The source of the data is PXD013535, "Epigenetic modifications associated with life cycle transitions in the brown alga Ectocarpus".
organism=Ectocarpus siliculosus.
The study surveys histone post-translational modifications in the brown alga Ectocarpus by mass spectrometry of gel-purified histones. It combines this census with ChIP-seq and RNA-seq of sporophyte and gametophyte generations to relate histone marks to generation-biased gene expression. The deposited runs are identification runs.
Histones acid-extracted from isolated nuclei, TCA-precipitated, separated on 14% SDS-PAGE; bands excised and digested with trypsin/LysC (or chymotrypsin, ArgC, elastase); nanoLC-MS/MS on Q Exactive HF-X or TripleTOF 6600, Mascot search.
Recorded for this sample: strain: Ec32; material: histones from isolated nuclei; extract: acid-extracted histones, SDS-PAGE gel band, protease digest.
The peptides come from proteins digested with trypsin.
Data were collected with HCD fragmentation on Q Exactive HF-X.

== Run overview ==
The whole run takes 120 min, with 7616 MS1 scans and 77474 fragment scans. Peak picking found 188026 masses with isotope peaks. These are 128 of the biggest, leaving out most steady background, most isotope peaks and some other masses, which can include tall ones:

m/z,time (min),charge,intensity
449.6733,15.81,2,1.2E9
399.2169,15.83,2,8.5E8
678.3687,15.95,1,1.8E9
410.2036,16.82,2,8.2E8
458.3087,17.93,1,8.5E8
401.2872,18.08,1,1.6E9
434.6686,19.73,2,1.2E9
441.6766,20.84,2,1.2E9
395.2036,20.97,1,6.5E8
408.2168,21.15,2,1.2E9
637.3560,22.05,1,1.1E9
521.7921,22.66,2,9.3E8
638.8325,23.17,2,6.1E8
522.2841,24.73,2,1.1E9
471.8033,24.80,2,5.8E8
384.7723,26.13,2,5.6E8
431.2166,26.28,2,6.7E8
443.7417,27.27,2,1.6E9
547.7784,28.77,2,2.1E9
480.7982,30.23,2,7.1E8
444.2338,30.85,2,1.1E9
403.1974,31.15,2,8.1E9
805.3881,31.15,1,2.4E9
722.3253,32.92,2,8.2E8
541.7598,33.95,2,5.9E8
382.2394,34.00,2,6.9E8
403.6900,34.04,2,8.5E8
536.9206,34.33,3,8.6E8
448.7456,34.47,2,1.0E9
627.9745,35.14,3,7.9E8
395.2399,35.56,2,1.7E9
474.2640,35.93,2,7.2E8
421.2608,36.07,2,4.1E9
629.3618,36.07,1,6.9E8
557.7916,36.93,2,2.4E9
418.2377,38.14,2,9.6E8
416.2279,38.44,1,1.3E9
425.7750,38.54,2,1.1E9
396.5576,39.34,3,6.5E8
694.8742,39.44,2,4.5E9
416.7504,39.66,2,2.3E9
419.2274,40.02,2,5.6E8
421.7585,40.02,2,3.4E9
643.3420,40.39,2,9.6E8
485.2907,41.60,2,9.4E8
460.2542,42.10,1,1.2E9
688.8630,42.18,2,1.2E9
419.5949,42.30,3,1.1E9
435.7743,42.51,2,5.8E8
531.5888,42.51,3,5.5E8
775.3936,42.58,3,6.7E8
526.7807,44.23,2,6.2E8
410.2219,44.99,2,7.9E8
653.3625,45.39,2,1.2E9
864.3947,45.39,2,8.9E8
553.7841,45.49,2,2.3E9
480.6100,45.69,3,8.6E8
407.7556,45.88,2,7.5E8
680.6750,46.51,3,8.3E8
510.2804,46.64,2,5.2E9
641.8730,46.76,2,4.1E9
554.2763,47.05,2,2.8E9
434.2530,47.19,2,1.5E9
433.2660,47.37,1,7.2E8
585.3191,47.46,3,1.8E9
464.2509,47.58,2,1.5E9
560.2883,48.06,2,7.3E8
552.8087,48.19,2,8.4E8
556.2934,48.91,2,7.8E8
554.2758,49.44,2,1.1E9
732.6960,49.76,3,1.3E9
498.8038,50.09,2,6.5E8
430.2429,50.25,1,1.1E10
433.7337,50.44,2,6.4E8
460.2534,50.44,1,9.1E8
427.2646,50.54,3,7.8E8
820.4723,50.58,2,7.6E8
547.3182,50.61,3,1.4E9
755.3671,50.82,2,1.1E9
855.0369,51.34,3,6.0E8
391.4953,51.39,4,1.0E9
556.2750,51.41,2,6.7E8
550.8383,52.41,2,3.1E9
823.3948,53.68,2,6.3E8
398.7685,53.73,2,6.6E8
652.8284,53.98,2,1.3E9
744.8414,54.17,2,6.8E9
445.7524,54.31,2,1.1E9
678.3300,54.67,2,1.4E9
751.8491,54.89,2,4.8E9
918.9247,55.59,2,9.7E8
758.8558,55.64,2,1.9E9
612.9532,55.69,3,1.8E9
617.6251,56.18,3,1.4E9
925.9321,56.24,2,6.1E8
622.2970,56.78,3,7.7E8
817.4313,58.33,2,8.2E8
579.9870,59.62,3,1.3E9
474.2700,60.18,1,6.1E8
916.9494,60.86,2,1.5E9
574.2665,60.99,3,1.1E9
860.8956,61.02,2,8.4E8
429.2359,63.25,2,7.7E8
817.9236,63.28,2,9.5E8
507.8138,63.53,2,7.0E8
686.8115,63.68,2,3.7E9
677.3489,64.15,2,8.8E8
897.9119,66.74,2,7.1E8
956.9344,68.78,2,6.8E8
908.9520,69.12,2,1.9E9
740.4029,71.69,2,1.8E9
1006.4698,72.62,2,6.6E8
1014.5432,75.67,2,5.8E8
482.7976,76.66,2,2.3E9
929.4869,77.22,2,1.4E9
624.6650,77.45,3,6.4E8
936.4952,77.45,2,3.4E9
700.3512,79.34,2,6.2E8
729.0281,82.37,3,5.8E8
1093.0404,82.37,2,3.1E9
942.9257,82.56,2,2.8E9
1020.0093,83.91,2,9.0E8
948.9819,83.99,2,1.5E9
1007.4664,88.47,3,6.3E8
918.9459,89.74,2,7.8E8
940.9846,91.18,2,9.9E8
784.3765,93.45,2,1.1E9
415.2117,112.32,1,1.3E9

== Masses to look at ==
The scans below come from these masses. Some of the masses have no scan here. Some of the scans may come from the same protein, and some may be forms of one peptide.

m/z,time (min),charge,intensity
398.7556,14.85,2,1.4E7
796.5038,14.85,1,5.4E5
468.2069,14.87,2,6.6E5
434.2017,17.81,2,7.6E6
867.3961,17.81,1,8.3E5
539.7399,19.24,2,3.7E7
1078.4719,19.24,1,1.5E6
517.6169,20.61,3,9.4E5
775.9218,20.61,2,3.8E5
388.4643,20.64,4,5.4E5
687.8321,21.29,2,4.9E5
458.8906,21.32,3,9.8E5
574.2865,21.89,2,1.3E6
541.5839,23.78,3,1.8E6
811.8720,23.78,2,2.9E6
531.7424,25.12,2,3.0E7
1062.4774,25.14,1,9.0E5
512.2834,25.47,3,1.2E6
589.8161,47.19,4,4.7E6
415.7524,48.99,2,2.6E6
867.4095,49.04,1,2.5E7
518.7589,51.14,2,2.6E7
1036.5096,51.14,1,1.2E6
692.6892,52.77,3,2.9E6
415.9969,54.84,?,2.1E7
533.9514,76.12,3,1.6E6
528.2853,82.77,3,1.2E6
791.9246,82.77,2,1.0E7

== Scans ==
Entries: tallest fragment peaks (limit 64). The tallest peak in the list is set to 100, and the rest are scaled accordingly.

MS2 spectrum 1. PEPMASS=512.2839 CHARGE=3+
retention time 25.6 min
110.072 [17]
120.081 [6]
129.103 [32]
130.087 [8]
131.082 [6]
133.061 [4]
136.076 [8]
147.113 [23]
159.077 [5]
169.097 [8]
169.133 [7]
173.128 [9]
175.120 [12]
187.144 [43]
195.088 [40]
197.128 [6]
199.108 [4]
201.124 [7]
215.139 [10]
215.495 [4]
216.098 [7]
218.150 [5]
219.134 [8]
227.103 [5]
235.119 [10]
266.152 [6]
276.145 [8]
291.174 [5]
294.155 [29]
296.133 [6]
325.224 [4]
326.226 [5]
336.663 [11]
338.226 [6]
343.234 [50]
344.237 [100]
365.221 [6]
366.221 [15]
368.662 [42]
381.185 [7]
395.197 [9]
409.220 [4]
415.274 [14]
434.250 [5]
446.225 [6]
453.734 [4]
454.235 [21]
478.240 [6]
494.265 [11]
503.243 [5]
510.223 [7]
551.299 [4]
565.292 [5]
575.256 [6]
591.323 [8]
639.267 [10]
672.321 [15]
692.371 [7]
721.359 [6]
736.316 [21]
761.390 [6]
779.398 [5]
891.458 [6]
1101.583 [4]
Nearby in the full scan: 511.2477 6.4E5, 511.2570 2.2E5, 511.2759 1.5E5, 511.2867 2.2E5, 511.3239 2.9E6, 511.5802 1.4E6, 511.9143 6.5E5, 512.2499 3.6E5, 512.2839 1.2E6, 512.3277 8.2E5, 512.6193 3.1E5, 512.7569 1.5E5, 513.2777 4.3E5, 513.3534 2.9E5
Peak identities:
129.10,y_1-H2O
147.11,y_1
110.07,immonium H
494.27,y_9-NH3²⁺
130.09,y_1-NH3
201.12,y_2-NH3
446.23,y_8²⁺
891.46,y_8
266.15,b_5²⁺
721.36,y_6
434.25,b_4
218.15,y_2
551.30,y_10²⁺
1101.58,y_10
Peptide: KAPHPLAVMDKEAK - 0.90

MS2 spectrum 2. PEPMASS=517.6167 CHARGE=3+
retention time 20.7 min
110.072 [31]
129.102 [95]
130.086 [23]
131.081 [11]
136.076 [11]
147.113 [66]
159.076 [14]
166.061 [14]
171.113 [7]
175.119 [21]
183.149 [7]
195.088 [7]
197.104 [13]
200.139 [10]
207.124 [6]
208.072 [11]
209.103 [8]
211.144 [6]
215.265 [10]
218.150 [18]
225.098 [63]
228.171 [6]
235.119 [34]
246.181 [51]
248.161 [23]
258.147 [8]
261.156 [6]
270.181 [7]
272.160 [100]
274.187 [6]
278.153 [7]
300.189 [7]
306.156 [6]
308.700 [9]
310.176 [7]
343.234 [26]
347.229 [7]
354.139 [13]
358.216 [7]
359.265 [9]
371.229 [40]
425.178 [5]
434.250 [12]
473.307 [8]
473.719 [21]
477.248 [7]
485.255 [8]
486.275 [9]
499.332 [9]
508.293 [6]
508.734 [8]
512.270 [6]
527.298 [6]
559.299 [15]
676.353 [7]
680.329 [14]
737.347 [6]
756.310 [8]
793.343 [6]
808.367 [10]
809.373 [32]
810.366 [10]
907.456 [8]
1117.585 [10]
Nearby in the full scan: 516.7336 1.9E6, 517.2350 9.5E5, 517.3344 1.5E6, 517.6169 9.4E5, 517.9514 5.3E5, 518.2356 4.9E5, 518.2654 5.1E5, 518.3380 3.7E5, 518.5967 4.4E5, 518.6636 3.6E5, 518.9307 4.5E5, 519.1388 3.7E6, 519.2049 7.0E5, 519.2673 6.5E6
Compared with scan 1, the neutral mass is about 16.00 Da heavier. The peaks in common include scan 1's b_4, y_1 and y_2. Shifted by that mass, divided by the ion's charge: scan 1's y_6 to 737.35, y_8 to 907.46, y_10 to 1117.59, y_10²⁺ to 559.30.
Peak identities:
129.10,y_1-H2O
147.11,y_1
110.07,immonium H
130.09,y_1-NH3
218.15,y_2
559.30,y_10²⁺
434.25,b_4
200.14,b_2
1117.59,y_10
907.46,y_8
358.22,b_7²⁺
676.35,y_12²⁺
737.35,y_6
527.30,y_10-CH4SO²⁺
Peptide: KAPHPLAVM[Oxidation]DKEAK - 0.99
Likely also present: SHEAMAGAMK (2+, m/z 516.73): b_2 225.10, y_2 278.15, b_3 354.14, b_4 425.18, y_5 477.25, y_8 808.37

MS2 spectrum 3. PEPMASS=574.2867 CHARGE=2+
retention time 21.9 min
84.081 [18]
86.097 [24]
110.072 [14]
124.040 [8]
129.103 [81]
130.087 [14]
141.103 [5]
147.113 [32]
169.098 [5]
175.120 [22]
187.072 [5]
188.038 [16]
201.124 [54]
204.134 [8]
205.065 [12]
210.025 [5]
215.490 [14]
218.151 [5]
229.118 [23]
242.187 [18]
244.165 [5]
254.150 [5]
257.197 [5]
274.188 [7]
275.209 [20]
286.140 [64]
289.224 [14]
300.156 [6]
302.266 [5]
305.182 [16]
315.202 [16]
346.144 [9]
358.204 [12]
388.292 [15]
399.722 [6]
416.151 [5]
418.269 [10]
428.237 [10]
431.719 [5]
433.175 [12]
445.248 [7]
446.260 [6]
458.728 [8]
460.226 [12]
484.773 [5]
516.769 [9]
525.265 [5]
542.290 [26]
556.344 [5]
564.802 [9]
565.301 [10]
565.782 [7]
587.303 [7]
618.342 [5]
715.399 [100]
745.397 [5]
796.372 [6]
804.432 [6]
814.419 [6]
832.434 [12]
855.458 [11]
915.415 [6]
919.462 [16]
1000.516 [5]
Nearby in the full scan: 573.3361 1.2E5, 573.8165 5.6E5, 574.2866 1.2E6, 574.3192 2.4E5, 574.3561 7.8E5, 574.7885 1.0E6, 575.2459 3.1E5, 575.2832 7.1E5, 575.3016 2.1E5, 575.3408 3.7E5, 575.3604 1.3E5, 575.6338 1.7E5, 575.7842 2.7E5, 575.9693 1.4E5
Peak identities:
715.40,y_6
129.10,y_1-H2O
286.14,b_3
201.12,a_2
147.11,y_1
542.29,precursor-CH4SO²⁺
86.10,immonium L/I
229.12,b_2
275.21,y_2
84.08,immonium K-NH3
919.46,y_8
130.09,y_1-NH3
205.07,internal GM[Oxidation]
358.20,y_6²⁺
460.23,y_8²⁺
433.18,b_4
855.46,y_8-CH4SO
418.27,y_3
516.77,y_9²⁺
565.78,precursor-NH3²⁺
399.72,y_7-CH4SO²⁺
618.34,y_5
169.10,internal PA
141.10,internal PA-CO
257.20,y_2-H2O
431.72,y_7²⁺
484.77,y_9-CH4SO²⁺
Peptide: DLGM[Oxidation]PAEE[Methyl]KK - 0.55; DLGM[Oxidation]PAEEK[Methyl]K - 0.30; DLGM[Oxidation]PAE[Methyl]EKK - 0.05

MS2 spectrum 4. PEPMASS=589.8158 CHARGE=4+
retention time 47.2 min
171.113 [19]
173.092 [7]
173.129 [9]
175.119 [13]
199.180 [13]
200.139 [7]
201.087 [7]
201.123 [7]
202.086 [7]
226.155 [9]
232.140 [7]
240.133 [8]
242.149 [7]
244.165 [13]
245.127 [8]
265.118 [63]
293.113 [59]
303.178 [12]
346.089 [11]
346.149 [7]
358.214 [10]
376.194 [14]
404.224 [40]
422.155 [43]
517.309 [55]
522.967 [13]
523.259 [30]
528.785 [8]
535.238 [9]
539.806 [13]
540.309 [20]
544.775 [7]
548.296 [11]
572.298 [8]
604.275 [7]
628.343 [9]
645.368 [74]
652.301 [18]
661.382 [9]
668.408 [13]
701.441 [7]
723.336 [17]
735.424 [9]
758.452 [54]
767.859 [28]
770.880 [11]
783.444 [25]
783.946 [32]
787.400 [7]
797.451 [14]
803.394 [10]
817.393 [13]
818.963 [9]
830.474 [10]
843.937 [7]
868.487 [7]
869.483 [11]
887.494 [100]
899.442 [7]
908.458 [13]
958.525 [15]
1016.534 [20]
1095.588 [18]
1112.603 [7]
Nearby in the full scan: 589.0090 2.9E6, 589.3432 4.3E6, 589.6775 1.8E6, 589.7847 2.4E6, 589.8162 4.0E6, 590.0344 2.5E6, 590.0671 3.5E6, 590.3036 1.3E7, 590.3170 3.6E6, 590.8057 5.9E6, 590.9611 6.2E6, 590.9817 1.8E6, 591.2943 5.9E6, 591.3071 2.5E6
Peak identities:
171.11,b_2
797.45,y_8
668.41,y_7
908.46,y_17²⁺
244.17,y_2
226.16,y_2-H2O
843.94,y_16²⁺
868.49,y_9
787.40,y_15²⁺
Peptide: AVIGTVELAKEEM[Oxidation]TAEGAPKAPK - 0.90
Likely also present: YEELQITAGR (2+, m/z 590.30): y_1 175.12, y_2 232.14, b_2 293.11, y_3 303.18, y_4 404.22, b_3 422.16, y_5 517.31, b_4 535.24, y_6 645.37, y_7 758.45, y_8 887.49, y_9 1016.53

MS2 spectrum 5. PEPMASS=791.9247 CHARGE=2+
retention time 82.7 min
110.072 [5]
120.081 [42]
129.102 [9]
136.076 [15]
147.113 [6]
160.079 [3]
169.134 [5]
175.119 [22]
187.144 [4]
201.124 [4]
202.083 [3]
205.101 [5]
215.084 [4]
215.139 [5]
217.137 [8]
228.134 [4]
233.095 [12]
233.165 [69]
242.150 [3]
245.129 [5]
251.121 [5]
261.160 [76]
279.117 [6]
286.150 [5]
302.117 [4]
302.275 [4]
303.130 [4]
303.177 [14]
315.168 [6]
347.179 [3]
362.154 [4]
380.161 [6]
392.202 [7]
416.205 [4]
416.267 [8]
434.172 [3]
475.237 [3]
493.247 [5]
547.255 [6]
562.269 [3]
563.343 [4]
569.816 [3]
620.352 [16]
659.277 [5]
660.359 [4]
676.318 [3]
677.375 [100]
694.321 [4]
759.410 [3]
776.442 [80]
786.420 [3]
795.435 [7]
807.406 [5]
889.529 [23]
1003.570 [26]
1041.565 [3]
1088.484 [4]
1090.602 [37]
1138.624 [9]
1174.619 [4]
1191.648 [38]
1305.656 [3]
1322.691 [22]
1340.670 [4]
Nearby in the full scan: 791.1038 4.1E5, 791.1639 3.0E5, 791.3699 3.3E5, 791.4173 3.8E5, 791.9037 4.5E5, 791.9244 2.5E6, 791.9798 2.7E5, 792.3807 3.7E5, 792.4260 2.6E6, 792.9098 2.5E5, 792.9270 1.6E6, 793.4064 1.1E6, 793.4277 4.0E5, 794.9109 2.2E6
Peak identities:
677.38,y_6
776.44,y_7
261.16,b_2
233.17,a_2
120.08,immonium F
1191.65,y_11
1090.60,y_10
1003.57,y_9
889.53,y_8
1322.69,y_12
175.12,y_1
620.35,y_5
303.18,y_2
233.10,internal MT
416.27,y_3
392.20,b_3
279.12,internal FM
315.17,internal SNL
380.16,internal FMT
807.41,b_7
286.15,y_2-NH3
205.10,internal MT-CO
251.12,internal FM-CO
493.25,b_4
1174.62,y_11-NH3
694.32,b_6
303.13,internal TSN
215.08,internal MT-H2O
228.13,internal NL
362.15,internal FMT-H2O
1305.66,y_12-NH3
475.24,b_4-H2O
202.08,internal SN
676.32,b_6-H2O
562.27,b_5-H2O
242.15,internal IQ
434.17,internal MTSN
759.41,y_7-NH3
Peptide: LFMTSNLVGGFIQR - 0.99

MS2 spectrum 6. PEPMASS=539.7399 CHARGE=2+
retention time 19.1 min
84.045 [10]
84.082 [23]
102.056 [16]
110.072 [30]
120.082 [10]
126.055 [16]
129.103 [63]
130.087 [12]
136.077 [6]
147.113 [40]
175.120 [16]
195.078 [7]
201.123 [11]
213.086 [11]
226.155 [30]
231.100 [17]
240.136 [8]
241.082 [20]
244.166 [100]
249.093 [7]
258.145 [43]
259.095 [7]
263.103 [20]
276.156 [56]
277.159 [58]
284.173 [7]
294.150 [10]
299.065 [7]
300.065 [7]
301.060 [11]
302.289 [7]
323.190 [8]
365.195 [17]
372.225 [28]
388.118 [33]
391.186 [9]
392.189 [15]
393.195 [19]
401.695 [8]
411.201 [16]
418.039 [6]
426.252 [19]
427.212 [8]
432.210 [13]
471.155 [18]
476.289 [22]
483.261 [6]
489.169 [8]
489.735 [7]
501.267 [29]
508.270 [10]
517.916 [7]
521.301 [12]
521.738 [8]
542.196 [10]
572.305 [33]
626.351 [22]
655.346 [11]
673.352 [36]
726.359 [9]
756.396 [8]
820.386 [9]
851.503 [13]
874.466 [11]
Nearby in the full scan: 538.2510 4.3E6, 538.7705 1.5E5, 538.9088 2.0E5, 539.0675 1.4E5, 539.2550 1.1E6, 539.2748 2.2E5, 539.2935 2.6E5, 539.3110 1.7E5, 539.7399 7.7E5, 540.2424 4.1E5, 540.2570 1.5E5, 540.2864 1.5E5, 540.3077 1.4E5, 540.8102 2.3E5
Peak identities:
244.17,y_2
129.10,y_1-H2O
147.11,y_1
673.35,y_7
572.31,y_6
388.12,b_3-H2O
226.16,y_2-H2O
501.27,y_5
372.23,y_4
84.08,immonium K-NH3
241.08,b_2-H2O
231.10,a_2
102.06,a_1
130.09,y_1-NH3
655.35,y_7-H2O
84.05,immonium E-H2O
820.39,y_8
401.70,y_8-H2O²⁺
489.17,b_4-H2O
259.10,b_2
483.26,y_5-H2O
Peptide: EEM[Oxidation]TAEGAPK - 0.99

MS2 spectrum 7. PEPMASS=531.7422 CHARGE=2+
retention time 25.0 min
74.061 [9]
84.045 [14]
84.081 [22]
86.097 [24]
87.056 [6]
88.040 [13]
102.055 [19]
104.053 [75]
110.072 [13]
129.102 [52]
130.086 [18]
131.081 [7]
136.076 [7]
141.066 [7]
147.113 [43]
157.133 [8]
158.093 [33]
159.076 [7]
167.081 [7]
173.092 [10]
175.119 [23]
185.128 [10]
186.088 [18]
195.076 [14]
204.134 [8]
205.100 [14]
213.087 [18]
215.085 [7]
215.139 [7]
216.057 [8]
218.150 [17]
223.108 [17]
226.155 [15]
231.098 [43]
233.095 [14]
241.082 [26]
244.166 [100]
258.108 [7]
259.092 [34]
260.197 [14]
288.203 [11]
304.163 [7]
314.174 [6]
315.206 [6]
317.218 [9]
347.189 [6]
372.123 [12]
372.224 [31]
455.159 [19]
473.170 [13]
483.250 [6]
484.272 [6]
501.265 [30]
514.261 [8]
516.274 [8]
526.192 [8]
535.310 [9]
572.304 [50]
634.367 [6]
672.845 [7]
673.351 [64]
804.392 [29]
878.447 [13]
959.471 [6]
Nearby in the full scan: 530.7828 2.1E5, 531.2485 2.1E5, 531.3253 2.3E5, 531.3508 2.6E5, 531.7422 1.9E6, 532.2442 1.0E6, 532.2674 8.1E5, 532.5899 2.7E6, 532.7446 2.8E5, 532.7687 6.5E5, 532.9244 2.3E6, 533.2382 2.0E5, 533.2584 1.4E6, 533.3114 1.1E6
Relative to scan 6, this peptide measures about 16.00 Da lighter. Recurring here: scan 6's b_2, y_1, y_2, y_4, y_5, y_6 and y_7. Shifted by that mass: that scan's y_8 to 804.39.
Peak identities:
244.17,y_2
104.05,immonium M
673.35,y_7
129.10,y_1-H2O
572.30,y_6
231.10,a_2
147.11,y_1
259.09,b_2
372.22,y_4
501.27,y_5
804.39,y_8
241.08,b_2-H2O
84.08,immonium K-NH3
102.06,a_1
130.09,y_1-NH3
226.16,y_2-H2O
84.05,immonium E-H2O
233.10,internal MT
205.10,internal MT-CO
473.17,b_4-H2O
372.12,b_3-H2O
173.09,internal TA
74.06,immonium T
258.11,internal AEG
215.09,internal MT-H2O
315.21,y_3
Peptide: EEMTAEGAPK - 0.99

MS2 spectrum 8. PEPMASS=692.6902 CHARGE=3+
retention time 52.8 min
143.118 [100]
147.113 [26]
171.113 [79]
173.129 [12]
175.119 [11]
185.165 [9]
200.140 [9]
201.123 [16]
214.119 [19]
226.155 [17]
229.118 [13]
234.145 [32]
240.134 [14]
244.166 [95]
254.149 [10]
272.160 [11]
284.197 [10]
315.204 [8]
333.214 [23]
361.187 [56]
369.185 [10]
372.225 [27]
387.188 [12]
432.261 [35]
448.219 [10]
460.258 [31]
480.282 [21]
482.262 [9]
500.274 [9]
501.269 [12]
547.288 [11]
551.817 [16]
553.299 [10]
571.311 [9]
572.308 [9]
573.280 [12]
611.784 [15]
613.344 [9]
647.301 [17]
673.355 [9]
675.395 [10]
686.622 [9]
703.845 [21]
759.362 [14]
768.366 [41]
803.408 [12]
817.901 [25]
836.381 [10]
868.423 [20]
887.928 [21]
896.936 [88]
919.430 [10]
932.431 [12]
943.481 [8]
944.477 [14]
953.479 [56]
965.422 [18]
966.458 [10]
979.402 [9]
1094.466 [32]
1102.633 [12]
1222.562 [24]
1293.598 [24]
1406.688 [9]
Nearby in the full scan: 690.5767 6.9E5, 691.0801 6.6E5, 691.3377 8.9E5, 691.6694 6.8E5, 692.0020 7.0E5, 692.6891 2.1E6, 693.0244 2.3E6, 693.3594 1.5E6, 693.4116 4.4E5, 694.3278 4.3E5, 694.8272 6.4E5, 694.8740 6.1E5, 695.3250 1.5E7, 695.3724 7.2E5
Relative to scan 7, this peptide measures about 1013.58 Da heavier. Shared peaks include that scan's y_1, y_2, y_3, y_4, y_5, y_6 and y_7.
Peak identities:
143.12,a_2
244.17,y_2
896.94,y_17²⁺
171.11,b_2
953.48,y_18²⁺
768.37,y_14²⁺
1094.47,y_10
372.23,y_4
147.11,y_1
817.90,y_15²⁺
1293.60,y_12
1222.56,y_11
703.85,y_13²⁺
887.93,y_17-H2O²⁺
868.42,y_16²⁺
965.42,y_9
226.16,y_2-H2O
647.30,y_12²⁺
201.12,internal TV
611.78,y_11²⁺
944.48,y_18-H2O²⁺
759.36,y_14-H2O²⁺
229.12,internal VE
173.13,internal TV-CO
387.19,internal KEE
501.27,y_5
272.16,internal IGT
254.15,internal IGT-H2O
284.20,b_3
836.38,y_8
572.31,y_6
673.36,y_7
1406.69,y_13
200.14,internal AK
315.20,y_3
Peptide: AVIGTVELAKEEM[Dioxidation]TAEGAPK - 0.90

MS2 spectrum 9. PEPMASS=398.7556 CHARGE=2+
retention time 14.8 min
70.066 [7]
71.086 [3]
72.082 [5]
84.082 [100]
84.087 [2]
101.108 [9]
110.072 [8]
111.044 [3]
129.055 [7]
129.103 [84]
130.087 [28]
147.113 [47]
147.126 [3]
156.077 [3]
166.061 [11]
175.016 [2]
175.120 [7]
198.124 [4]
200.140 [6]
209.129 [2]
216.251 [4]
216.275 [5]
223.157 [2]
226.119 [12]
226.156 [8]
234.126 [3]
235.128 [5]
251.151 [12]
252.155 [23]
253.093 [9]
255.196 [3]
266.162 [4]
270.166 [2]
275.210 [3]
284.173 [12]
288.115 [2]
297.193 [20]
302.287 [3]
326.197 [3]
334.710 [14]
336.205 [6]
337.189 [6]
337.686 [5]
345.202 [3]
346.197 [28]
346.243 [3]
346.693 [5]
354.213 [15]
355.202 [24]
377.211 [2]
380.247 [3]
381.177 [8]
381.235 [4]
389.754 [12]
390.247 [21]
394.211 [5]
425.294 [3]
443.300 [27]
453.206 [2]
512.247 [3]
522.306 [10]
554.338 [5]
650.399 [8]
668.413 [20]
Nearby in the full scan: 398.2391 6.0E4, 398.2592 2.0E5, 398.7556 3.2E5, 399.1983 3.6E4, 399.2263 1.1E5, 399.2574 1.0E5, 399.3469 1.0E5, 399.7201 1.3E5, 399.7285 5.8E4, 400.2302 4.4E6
Peak identities:
84.08,immonium K-NH3
129.10,y_1-H2O
147.11,y_1
130.09,y_1-NH3
443.30,y_4
390.25,precursor-NH3²⁺
297.19,internal PAK
668.41,y_6
354.21,b_3
334.71,y_6²⁺
389.75,precursor-H2O²⁺
522.31,b_5
101.11,a_1
650.40,b_6
226.16,b_2
70.07,immonium P
336.21,b_3-H2O
337.19,b_3-NH3
394.21,internal PQPA
346.24,y_3
275.21,y_2
326.20,y_6-NH3²⁺
209.13,b_2-NH3
Peptide: KPQPAKK - 0.99

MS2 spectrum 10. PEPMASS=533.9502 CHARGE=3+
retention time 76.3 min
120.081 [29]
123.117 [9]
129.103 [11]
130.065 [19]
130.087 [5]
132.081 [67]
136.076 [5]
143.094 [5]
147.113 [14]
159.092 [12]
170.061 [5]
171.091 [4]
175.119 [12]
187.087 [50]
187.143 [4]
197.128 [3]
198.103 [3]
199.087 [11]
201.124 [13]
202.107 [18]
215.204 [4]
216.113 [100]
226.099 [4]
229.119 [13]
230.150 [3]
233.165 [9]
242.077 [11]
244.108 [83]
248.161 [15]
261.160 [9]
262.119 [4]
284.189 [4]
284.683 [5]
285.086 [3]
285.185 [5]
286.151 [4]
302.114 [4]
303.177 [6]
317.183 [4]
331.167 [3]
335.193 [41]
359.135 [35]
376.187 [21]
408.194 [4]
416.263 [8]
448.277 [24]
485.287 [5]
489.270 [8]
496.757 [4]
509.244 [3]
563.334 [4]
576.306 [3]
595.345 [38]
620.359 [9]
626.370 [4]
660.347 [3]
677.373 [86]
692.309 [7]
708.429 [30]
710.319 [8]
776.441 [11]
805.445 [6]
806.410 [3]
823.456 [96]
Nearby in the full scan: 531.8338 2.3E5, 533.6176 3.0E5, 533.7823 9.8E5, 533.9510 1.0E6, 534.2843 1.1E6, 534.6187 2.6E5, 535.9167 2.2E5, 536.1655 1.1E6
Peak identities:
677.37,y_6
120.08,immonium F
175.12,y_1
776.44,y_7
233.17,a_2
261.16,b_2
710.32,b_6
416.26,y_3
692.31,b_6-H2O
303.18,y_2
408.19,b_3
286.15,y_2-NH3
262.12,internal GGF
563.33,y_4
509.24,b_4
660.35,y_6-NH3
Peptide: LFM[Oxidation]TSNLVGGFIQR isolated at M+1 - 0.99

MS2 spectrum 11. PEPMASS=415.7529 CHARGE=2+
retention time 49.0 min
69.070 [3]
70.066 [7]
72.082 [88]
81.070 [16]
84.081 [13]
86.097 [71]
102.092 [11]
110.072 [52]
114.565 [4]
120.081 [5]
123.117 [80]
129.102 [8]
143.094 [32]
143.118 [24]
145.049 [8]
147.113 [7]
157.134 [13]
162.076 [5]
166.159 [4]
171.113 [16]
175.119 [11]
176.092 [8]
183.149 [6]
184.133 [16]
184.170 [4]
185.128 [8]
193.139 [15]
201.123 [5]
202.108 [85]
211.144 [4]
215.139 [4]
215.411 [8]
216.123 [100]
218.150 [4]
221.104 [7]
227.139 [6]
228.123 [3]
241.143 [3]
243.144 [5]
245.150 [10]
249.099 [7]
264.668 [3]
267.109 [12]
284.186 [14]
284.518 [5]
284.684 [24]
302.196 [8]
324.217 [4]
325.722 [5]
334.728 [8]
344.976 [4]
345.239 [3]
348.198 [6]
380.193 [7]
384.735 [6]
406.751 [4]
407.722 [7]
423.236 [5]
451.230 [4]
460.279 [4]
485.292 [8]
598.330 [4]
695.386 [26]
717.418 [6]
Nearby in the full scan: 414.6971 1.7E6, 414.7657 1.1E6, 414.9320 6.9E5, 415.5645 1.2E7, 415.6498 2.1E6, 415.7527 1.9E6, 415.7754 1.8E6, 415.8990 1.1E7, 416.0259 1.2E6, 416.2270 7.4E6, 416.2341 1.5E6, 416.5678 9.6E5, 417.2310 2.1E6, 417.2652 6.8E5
Peak identities:
72.08,immonium V
86.10,immonium L/I
143.12,a_2
171.11,b_2
84.08,immonium K-NH3
129.10,y_1-H2O
147.11,y_1
717.42,y_7
201.12,y_2-NH3
218.15,y_2
460.28,y_4
406.75,precursor-H2O²⁺
Peptide: IGTVELAK - 0.55

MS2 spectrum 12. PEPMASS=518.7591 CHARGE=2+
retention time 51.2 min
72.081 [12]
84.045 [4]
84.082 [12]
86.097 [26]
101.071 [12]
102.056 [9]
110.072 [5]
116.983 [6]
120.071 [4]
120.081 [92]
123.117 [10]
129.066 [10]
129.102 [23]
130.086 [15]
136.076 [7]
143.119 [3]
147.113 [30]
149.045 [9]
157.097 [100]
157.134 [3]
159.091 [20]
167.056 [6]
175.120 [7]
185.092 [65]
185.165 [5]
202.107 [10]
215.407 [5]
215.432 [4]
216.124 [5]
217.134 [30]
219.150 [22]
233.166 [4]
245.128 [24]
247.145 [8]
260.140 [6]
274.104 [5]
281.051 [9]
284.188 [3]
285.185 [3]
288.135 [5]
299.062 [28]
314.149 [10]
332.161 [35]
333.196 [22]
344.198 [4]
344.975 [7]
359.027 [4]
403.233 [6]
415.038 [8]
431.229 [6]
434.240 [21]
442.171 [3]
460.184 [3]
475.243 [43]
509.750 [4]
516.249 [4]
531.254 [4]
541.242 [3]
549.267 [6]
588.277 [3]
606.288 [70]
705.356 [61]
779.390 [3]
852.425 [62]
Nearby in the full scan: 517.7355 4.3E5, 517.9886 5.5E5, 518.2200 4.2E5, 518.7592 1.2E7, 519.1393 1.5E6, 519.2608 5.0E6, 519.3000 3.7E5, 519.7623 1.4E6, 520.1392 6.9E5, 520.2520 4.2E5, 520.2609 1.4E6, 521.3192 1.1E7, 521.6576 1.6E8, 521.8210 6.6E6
Peak identities:
157.10,a_2
120.08,immonium F
606.29,y_5
185.09,b_2
852.43,y_7
705.36,y_6
475.24,y_8²⁺
332.16,b_3
217.13,internal PF-CO
147.11,y_1
245.13,internal PF
129.10,y_1-H2O
219.15,internal FV-CO
333.20,y_2
434.24,y_3
159.09,immonium W
130.09,y_1-NH3
72.08,immonium V
84.08,immonium K-NH3
314.15,b_3-H2O
247.15,internal FV
431.23,b_4
260.14,internal TW-CO
549.27,y_4
403.23,a_4
274.10,internal GDT
288.14,internal TW
344.20,internal PFV
516.25,internal PFVGD
509.75,precursor-H2O²⁺
531.25,y_4-H2O
588.28,y_5-H2O
460.18,internal GDTW
Peptide: SPFVGDTWK - 0.99

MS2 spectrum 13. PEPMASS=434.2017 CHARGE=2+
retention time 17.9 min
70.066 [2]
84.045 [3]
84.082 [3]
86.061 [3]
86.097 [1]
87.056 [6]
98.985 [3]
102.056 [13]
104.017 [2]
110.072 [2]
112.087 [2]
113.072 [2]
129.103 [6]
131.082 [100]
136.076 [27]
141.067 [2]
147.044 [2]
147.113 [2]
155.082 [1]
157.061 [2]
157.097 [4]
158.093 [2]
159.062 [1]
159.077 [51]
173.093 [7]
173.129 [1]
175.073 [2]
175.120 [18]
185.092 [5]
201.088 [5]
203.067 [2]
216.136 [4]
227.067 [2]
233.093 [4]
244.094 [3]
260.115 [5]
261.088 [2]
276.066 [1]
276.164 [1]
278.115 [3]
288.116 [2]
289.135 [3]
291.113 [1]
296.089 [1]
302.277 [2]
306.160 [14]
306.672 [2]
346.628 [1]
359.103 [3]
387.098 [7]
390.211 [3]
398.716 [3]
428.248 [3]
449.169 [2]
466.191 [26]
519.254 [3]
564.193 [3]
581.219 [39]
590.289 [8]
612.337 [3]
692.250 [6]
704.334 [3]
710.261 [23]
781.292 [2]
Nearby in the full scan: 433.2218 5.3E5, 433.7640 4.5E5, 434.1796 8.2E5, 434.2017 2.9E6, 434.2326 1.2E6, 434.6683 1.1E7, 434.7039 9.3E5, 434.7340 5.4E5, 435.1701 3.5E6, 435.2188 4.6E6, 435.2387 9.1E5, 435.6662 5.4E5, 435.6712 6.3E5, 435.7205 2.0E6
Peak identities:
136.08,immonium Y
175.12,y_1
102.06,immonium E
590.29,y_5
87.06,immonium N
704.33,y_6
390.21,y_3
278.12,b_2
519.25,y_4
84.05,immonium E-H2O
158.09,y_1-NH3
261.09,b_2-NH3
112.09,immonium R-NH3
276.16,y_2
Peptide: YNAENTR - 0.99

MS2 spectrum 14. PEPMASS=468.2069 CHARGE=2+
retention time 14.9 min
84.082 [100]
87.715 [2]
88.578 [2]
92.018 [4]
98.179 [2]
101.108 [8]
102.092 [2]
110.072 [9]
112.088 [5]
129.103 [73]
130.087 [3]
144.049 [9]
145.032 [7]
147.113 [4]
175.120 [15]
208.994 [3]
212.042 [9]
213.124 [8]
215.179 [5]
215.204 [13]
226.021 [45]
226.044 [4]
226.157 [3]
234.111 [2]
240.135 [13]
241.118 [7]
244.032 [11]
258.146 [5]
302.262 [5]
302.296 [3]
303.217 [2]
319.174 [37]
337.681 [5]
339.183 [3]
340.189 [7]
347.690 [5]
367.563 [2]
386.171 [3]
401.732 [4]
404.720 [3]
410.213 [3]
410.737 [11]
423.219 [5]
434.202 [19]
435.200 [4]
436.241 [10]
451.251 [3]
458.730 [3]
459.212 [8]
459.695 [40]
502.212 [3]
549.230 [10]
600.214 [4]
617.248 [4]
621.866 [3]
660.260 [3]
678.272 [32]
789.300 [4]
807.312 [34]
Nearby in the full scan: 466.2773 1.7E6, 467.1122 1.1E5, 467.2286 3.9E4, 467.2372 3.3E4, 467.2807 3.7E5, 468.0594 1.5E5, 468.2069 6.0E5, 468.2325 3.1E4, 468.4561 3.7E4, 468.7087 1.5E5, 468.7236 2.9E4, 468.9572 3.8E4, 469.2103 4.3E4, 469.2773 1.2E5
Peak identities:
84.08,immonium K-NH3
459.70,precursor-NH3²⁺
319.17,y_3
807.31,y_7
678.27,y_6
434.20,y_4
175.12,y_1
240.14,b_2-H2O
549.23,y_5
101.11,a_1
241.12,b_2-NH3
112.09,immonium R-NH3
258.15,b_2
617.25,b_5
789.30,y_7-H2O
600.21,b_5-NH3
502.21,b_4
660.26,y_6-H2O
Peptide: KEEDDGSR - 0.99

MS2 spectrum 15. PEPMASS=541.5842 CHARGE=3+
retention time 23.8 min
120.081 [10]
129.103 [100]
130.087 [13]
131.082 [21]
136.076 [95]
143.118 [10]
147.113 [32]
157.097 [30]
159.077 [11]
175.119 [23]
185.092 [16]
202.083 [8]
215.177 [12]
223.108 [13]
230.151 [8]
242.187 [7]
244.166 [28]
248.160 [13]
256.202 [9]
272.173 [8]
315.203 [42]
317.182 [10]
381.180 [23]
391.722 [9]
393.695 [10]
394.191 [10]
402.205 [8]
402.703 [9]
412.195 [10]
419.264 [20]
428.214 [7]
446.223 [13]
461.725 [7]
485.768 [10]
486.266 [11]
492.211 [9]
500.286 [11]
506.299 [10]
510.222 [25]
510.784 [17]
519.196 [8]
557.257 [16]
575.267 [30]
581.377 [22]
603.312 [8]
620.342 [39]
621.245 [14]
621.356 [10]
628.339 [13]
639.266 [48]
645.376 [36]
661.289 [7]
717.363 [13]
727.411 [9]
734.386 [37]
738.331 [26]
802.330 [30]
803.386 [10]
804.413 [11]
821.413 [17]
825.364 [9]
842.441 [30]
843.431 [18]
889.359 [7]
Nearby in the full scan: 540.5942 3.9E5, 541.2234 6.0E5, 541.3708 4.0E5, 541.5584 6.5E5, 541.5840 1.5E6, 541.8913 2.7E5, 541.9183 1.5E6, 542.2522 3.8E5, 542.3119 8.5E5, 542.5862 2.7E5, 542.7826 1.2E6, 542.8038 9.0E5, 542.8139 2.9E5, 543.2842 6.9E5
Peak identities:
129.10,y_1-H2O
136.08,immonium Y
639.27,y_5
620.34,b_5
734.39,b_6
147.11,y_1
802.33,y_6
575.27,y_5-CH4SO
738.33,y_6-CH4SO
510.22,y_4
381.18,y_3
419.26,b_3
821.41,b_7
557.26,b_9²⁺
621.25,y_5-H2O
446.22,y_4-CH4SO
130.09,y_1-NH3
717.36,b_6-NH3
506.30,b_4
317.18,y_3-CH4SO
492.21,y_4-H2O
256.20,b_2
402.70,b_7-NH3²⁺
825.36,y_7-CH4SO
402.21,b_7-H2O²⁺
603.31,b_5-NH3
202.08,internal SN
230.15,y_2-CH4SO
889.36,y_7
Peptide: K[Methyl]IYSNNSYEESM[Oxidation]K - 0.85

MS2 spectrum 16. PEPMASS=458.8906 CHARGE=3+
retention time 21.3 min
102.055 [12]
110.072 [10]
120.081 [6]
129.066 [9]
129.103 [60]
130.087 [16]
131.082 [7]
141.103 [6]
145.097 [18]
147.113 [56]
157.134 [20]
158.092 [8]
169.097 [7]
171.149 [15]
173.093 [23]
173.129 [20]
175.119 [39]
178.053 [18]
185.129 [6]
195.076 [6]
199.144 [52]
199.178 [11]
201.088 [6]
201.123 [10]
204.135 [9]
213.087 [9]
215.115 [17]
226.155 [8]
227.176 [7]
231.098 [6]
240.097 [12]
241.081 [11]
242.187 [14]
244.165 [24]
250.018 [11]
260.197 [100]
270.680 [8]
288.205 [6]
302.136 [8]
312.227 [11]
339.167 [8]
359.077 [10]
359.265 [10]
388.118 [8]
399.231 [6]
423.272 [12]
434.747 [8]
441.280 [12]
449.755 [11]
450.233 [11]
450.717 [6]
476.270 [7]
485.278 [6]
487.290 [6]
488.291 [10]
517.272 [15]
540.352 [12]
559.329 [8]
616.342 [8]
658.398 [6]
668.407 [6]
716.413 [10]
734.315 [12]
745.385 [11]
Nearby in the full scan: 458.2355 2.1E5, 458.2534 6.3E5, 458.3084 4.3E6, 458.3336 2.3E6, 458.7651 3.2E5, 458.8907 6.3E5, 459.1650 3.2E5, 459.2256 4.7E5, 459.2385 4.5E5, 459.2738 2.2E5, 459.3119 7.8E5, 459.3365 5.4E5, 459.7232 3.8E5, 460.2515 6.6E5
Against scan 6, the neutral mass is about 296.18 Da heavier. Recurring here: that scan's y_1 and y_2. Shifted by that mass: scan 6's y_4 to 668.41 (y_7 here).
Peak identities:
129.10,y_1-H2O
147.11,y_1
244.17,y_2
130.09,y_1-NH3
102.06,a_1
540.35,y_5
241.08,b_2-H2O
226.16,y_2-H2O
302.14,internal TAE
270.68,y_5²⁺
434.75,y_9²⁺
388.12,b_3-H2O
476.27,y_10-H2O²⁺
231.10,a_2
668.41,y_7
399.23,y_8²⁺
485.28,y_10²⁺
Peptide: EEM[Oxidation]TAEGAPKAPK - 0.99

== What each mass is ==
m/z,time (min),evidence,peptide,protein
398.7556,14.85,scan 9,KPQPAKK,EEF1Bgamma
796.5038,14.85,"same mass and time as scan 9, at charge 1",KPQPAKK,EEF1Bgamma
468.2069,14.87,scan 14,KEEDDGSR,EEF1Bgamma
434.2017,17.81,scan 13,YNAENTR,EEF1Bgamma
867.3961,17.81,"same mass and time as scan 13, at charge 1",YNAENTR,EEF1Bgamma
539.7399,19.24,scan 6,EEM[Oxidation]TAEGAPK,EEF1Bgamma
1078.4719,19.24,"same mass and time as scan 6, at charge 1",EEM[Oxidation]TAEGAPK,EEF1Bgamma
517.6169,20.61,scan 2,KAPHPLAVM[Oxidation]DKEAK,EEF1Bgamma
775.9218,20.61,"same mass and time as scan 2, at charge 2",KAPHPLAVM[Oxidation]DKEAK,EEF1Bgamma
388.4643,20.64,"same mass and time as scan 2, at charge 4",KAPHPLAVM[Oxidation]DKEAK,EEF1Bgamma
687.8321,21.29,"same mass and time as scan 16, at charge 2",EEM[Oxidation]TAEGAPKAPK,EEF1Bgamma
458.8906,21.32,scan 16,EEM[Oxidation]TAEGAPKAPK,EEF1Bgamma
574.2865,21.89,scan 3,DLGM[Oxidation]PAEE[Methyl]KK (site uncertain),EEF1Bgamma
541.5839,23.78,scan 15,K[Methyl]IYSNNSYEESM[Oxidation]K,EEF1Bgamma
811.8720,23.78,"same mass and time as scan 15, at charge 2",K[Methyl]IYSNNSYEESM[Oxidation]K,EEF1Bgamma
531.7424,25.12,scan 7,EEMTAEGAPK,EEF1Bgamma
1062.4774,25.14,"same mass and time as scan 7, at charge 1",EEMTAEGAPK,EEF1Bgamma
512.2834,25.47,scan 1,KAPHPLAVMDKEAK,EEF1Bgamma
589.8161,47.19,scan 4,AVIGTVELAKEEM[Oxidation]TAEGAPKAPK,EEF1Bgamma
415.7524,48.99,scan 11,IGTVELAK (uncertain),"EEF1Bgamma, if the peptide is right"
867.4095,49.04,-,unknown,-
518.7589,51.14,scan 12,SPFVGDTWK,EEF1Bgamma
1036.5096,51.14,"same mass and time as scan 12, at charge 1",SPFVGDTWK,EEF1Bgamma
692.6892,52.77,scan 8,AVIGTVELAKEEM[Dioxidation]TAEGAPK,EEF1Bgamma
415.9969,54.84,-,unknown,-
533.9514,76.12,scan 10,LFM[Oxidation]TSNLVGGFIQR isolated at M+1,EEF1Bgamma
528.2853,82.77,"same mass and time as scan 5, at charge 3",LFMTSNLVGGFIQR,EEF1Bgamma
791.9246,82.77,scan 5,LFMTSNLVGGFIQR,EEF1Bgamma

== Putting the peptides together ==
- Scans 1, 2, 3, 4, 5, 6, 7, 8, 9, 10, 12, 13, 14, 15 and 16: 12 peptides of Eukaryotic elongation factor-1 B gamma (EEF1Bgamma, D7G6C4). These scans cover residues 200-222, 226-232, 241-293 and 313-333 of its 420 residues. Scan 11 may belong here too.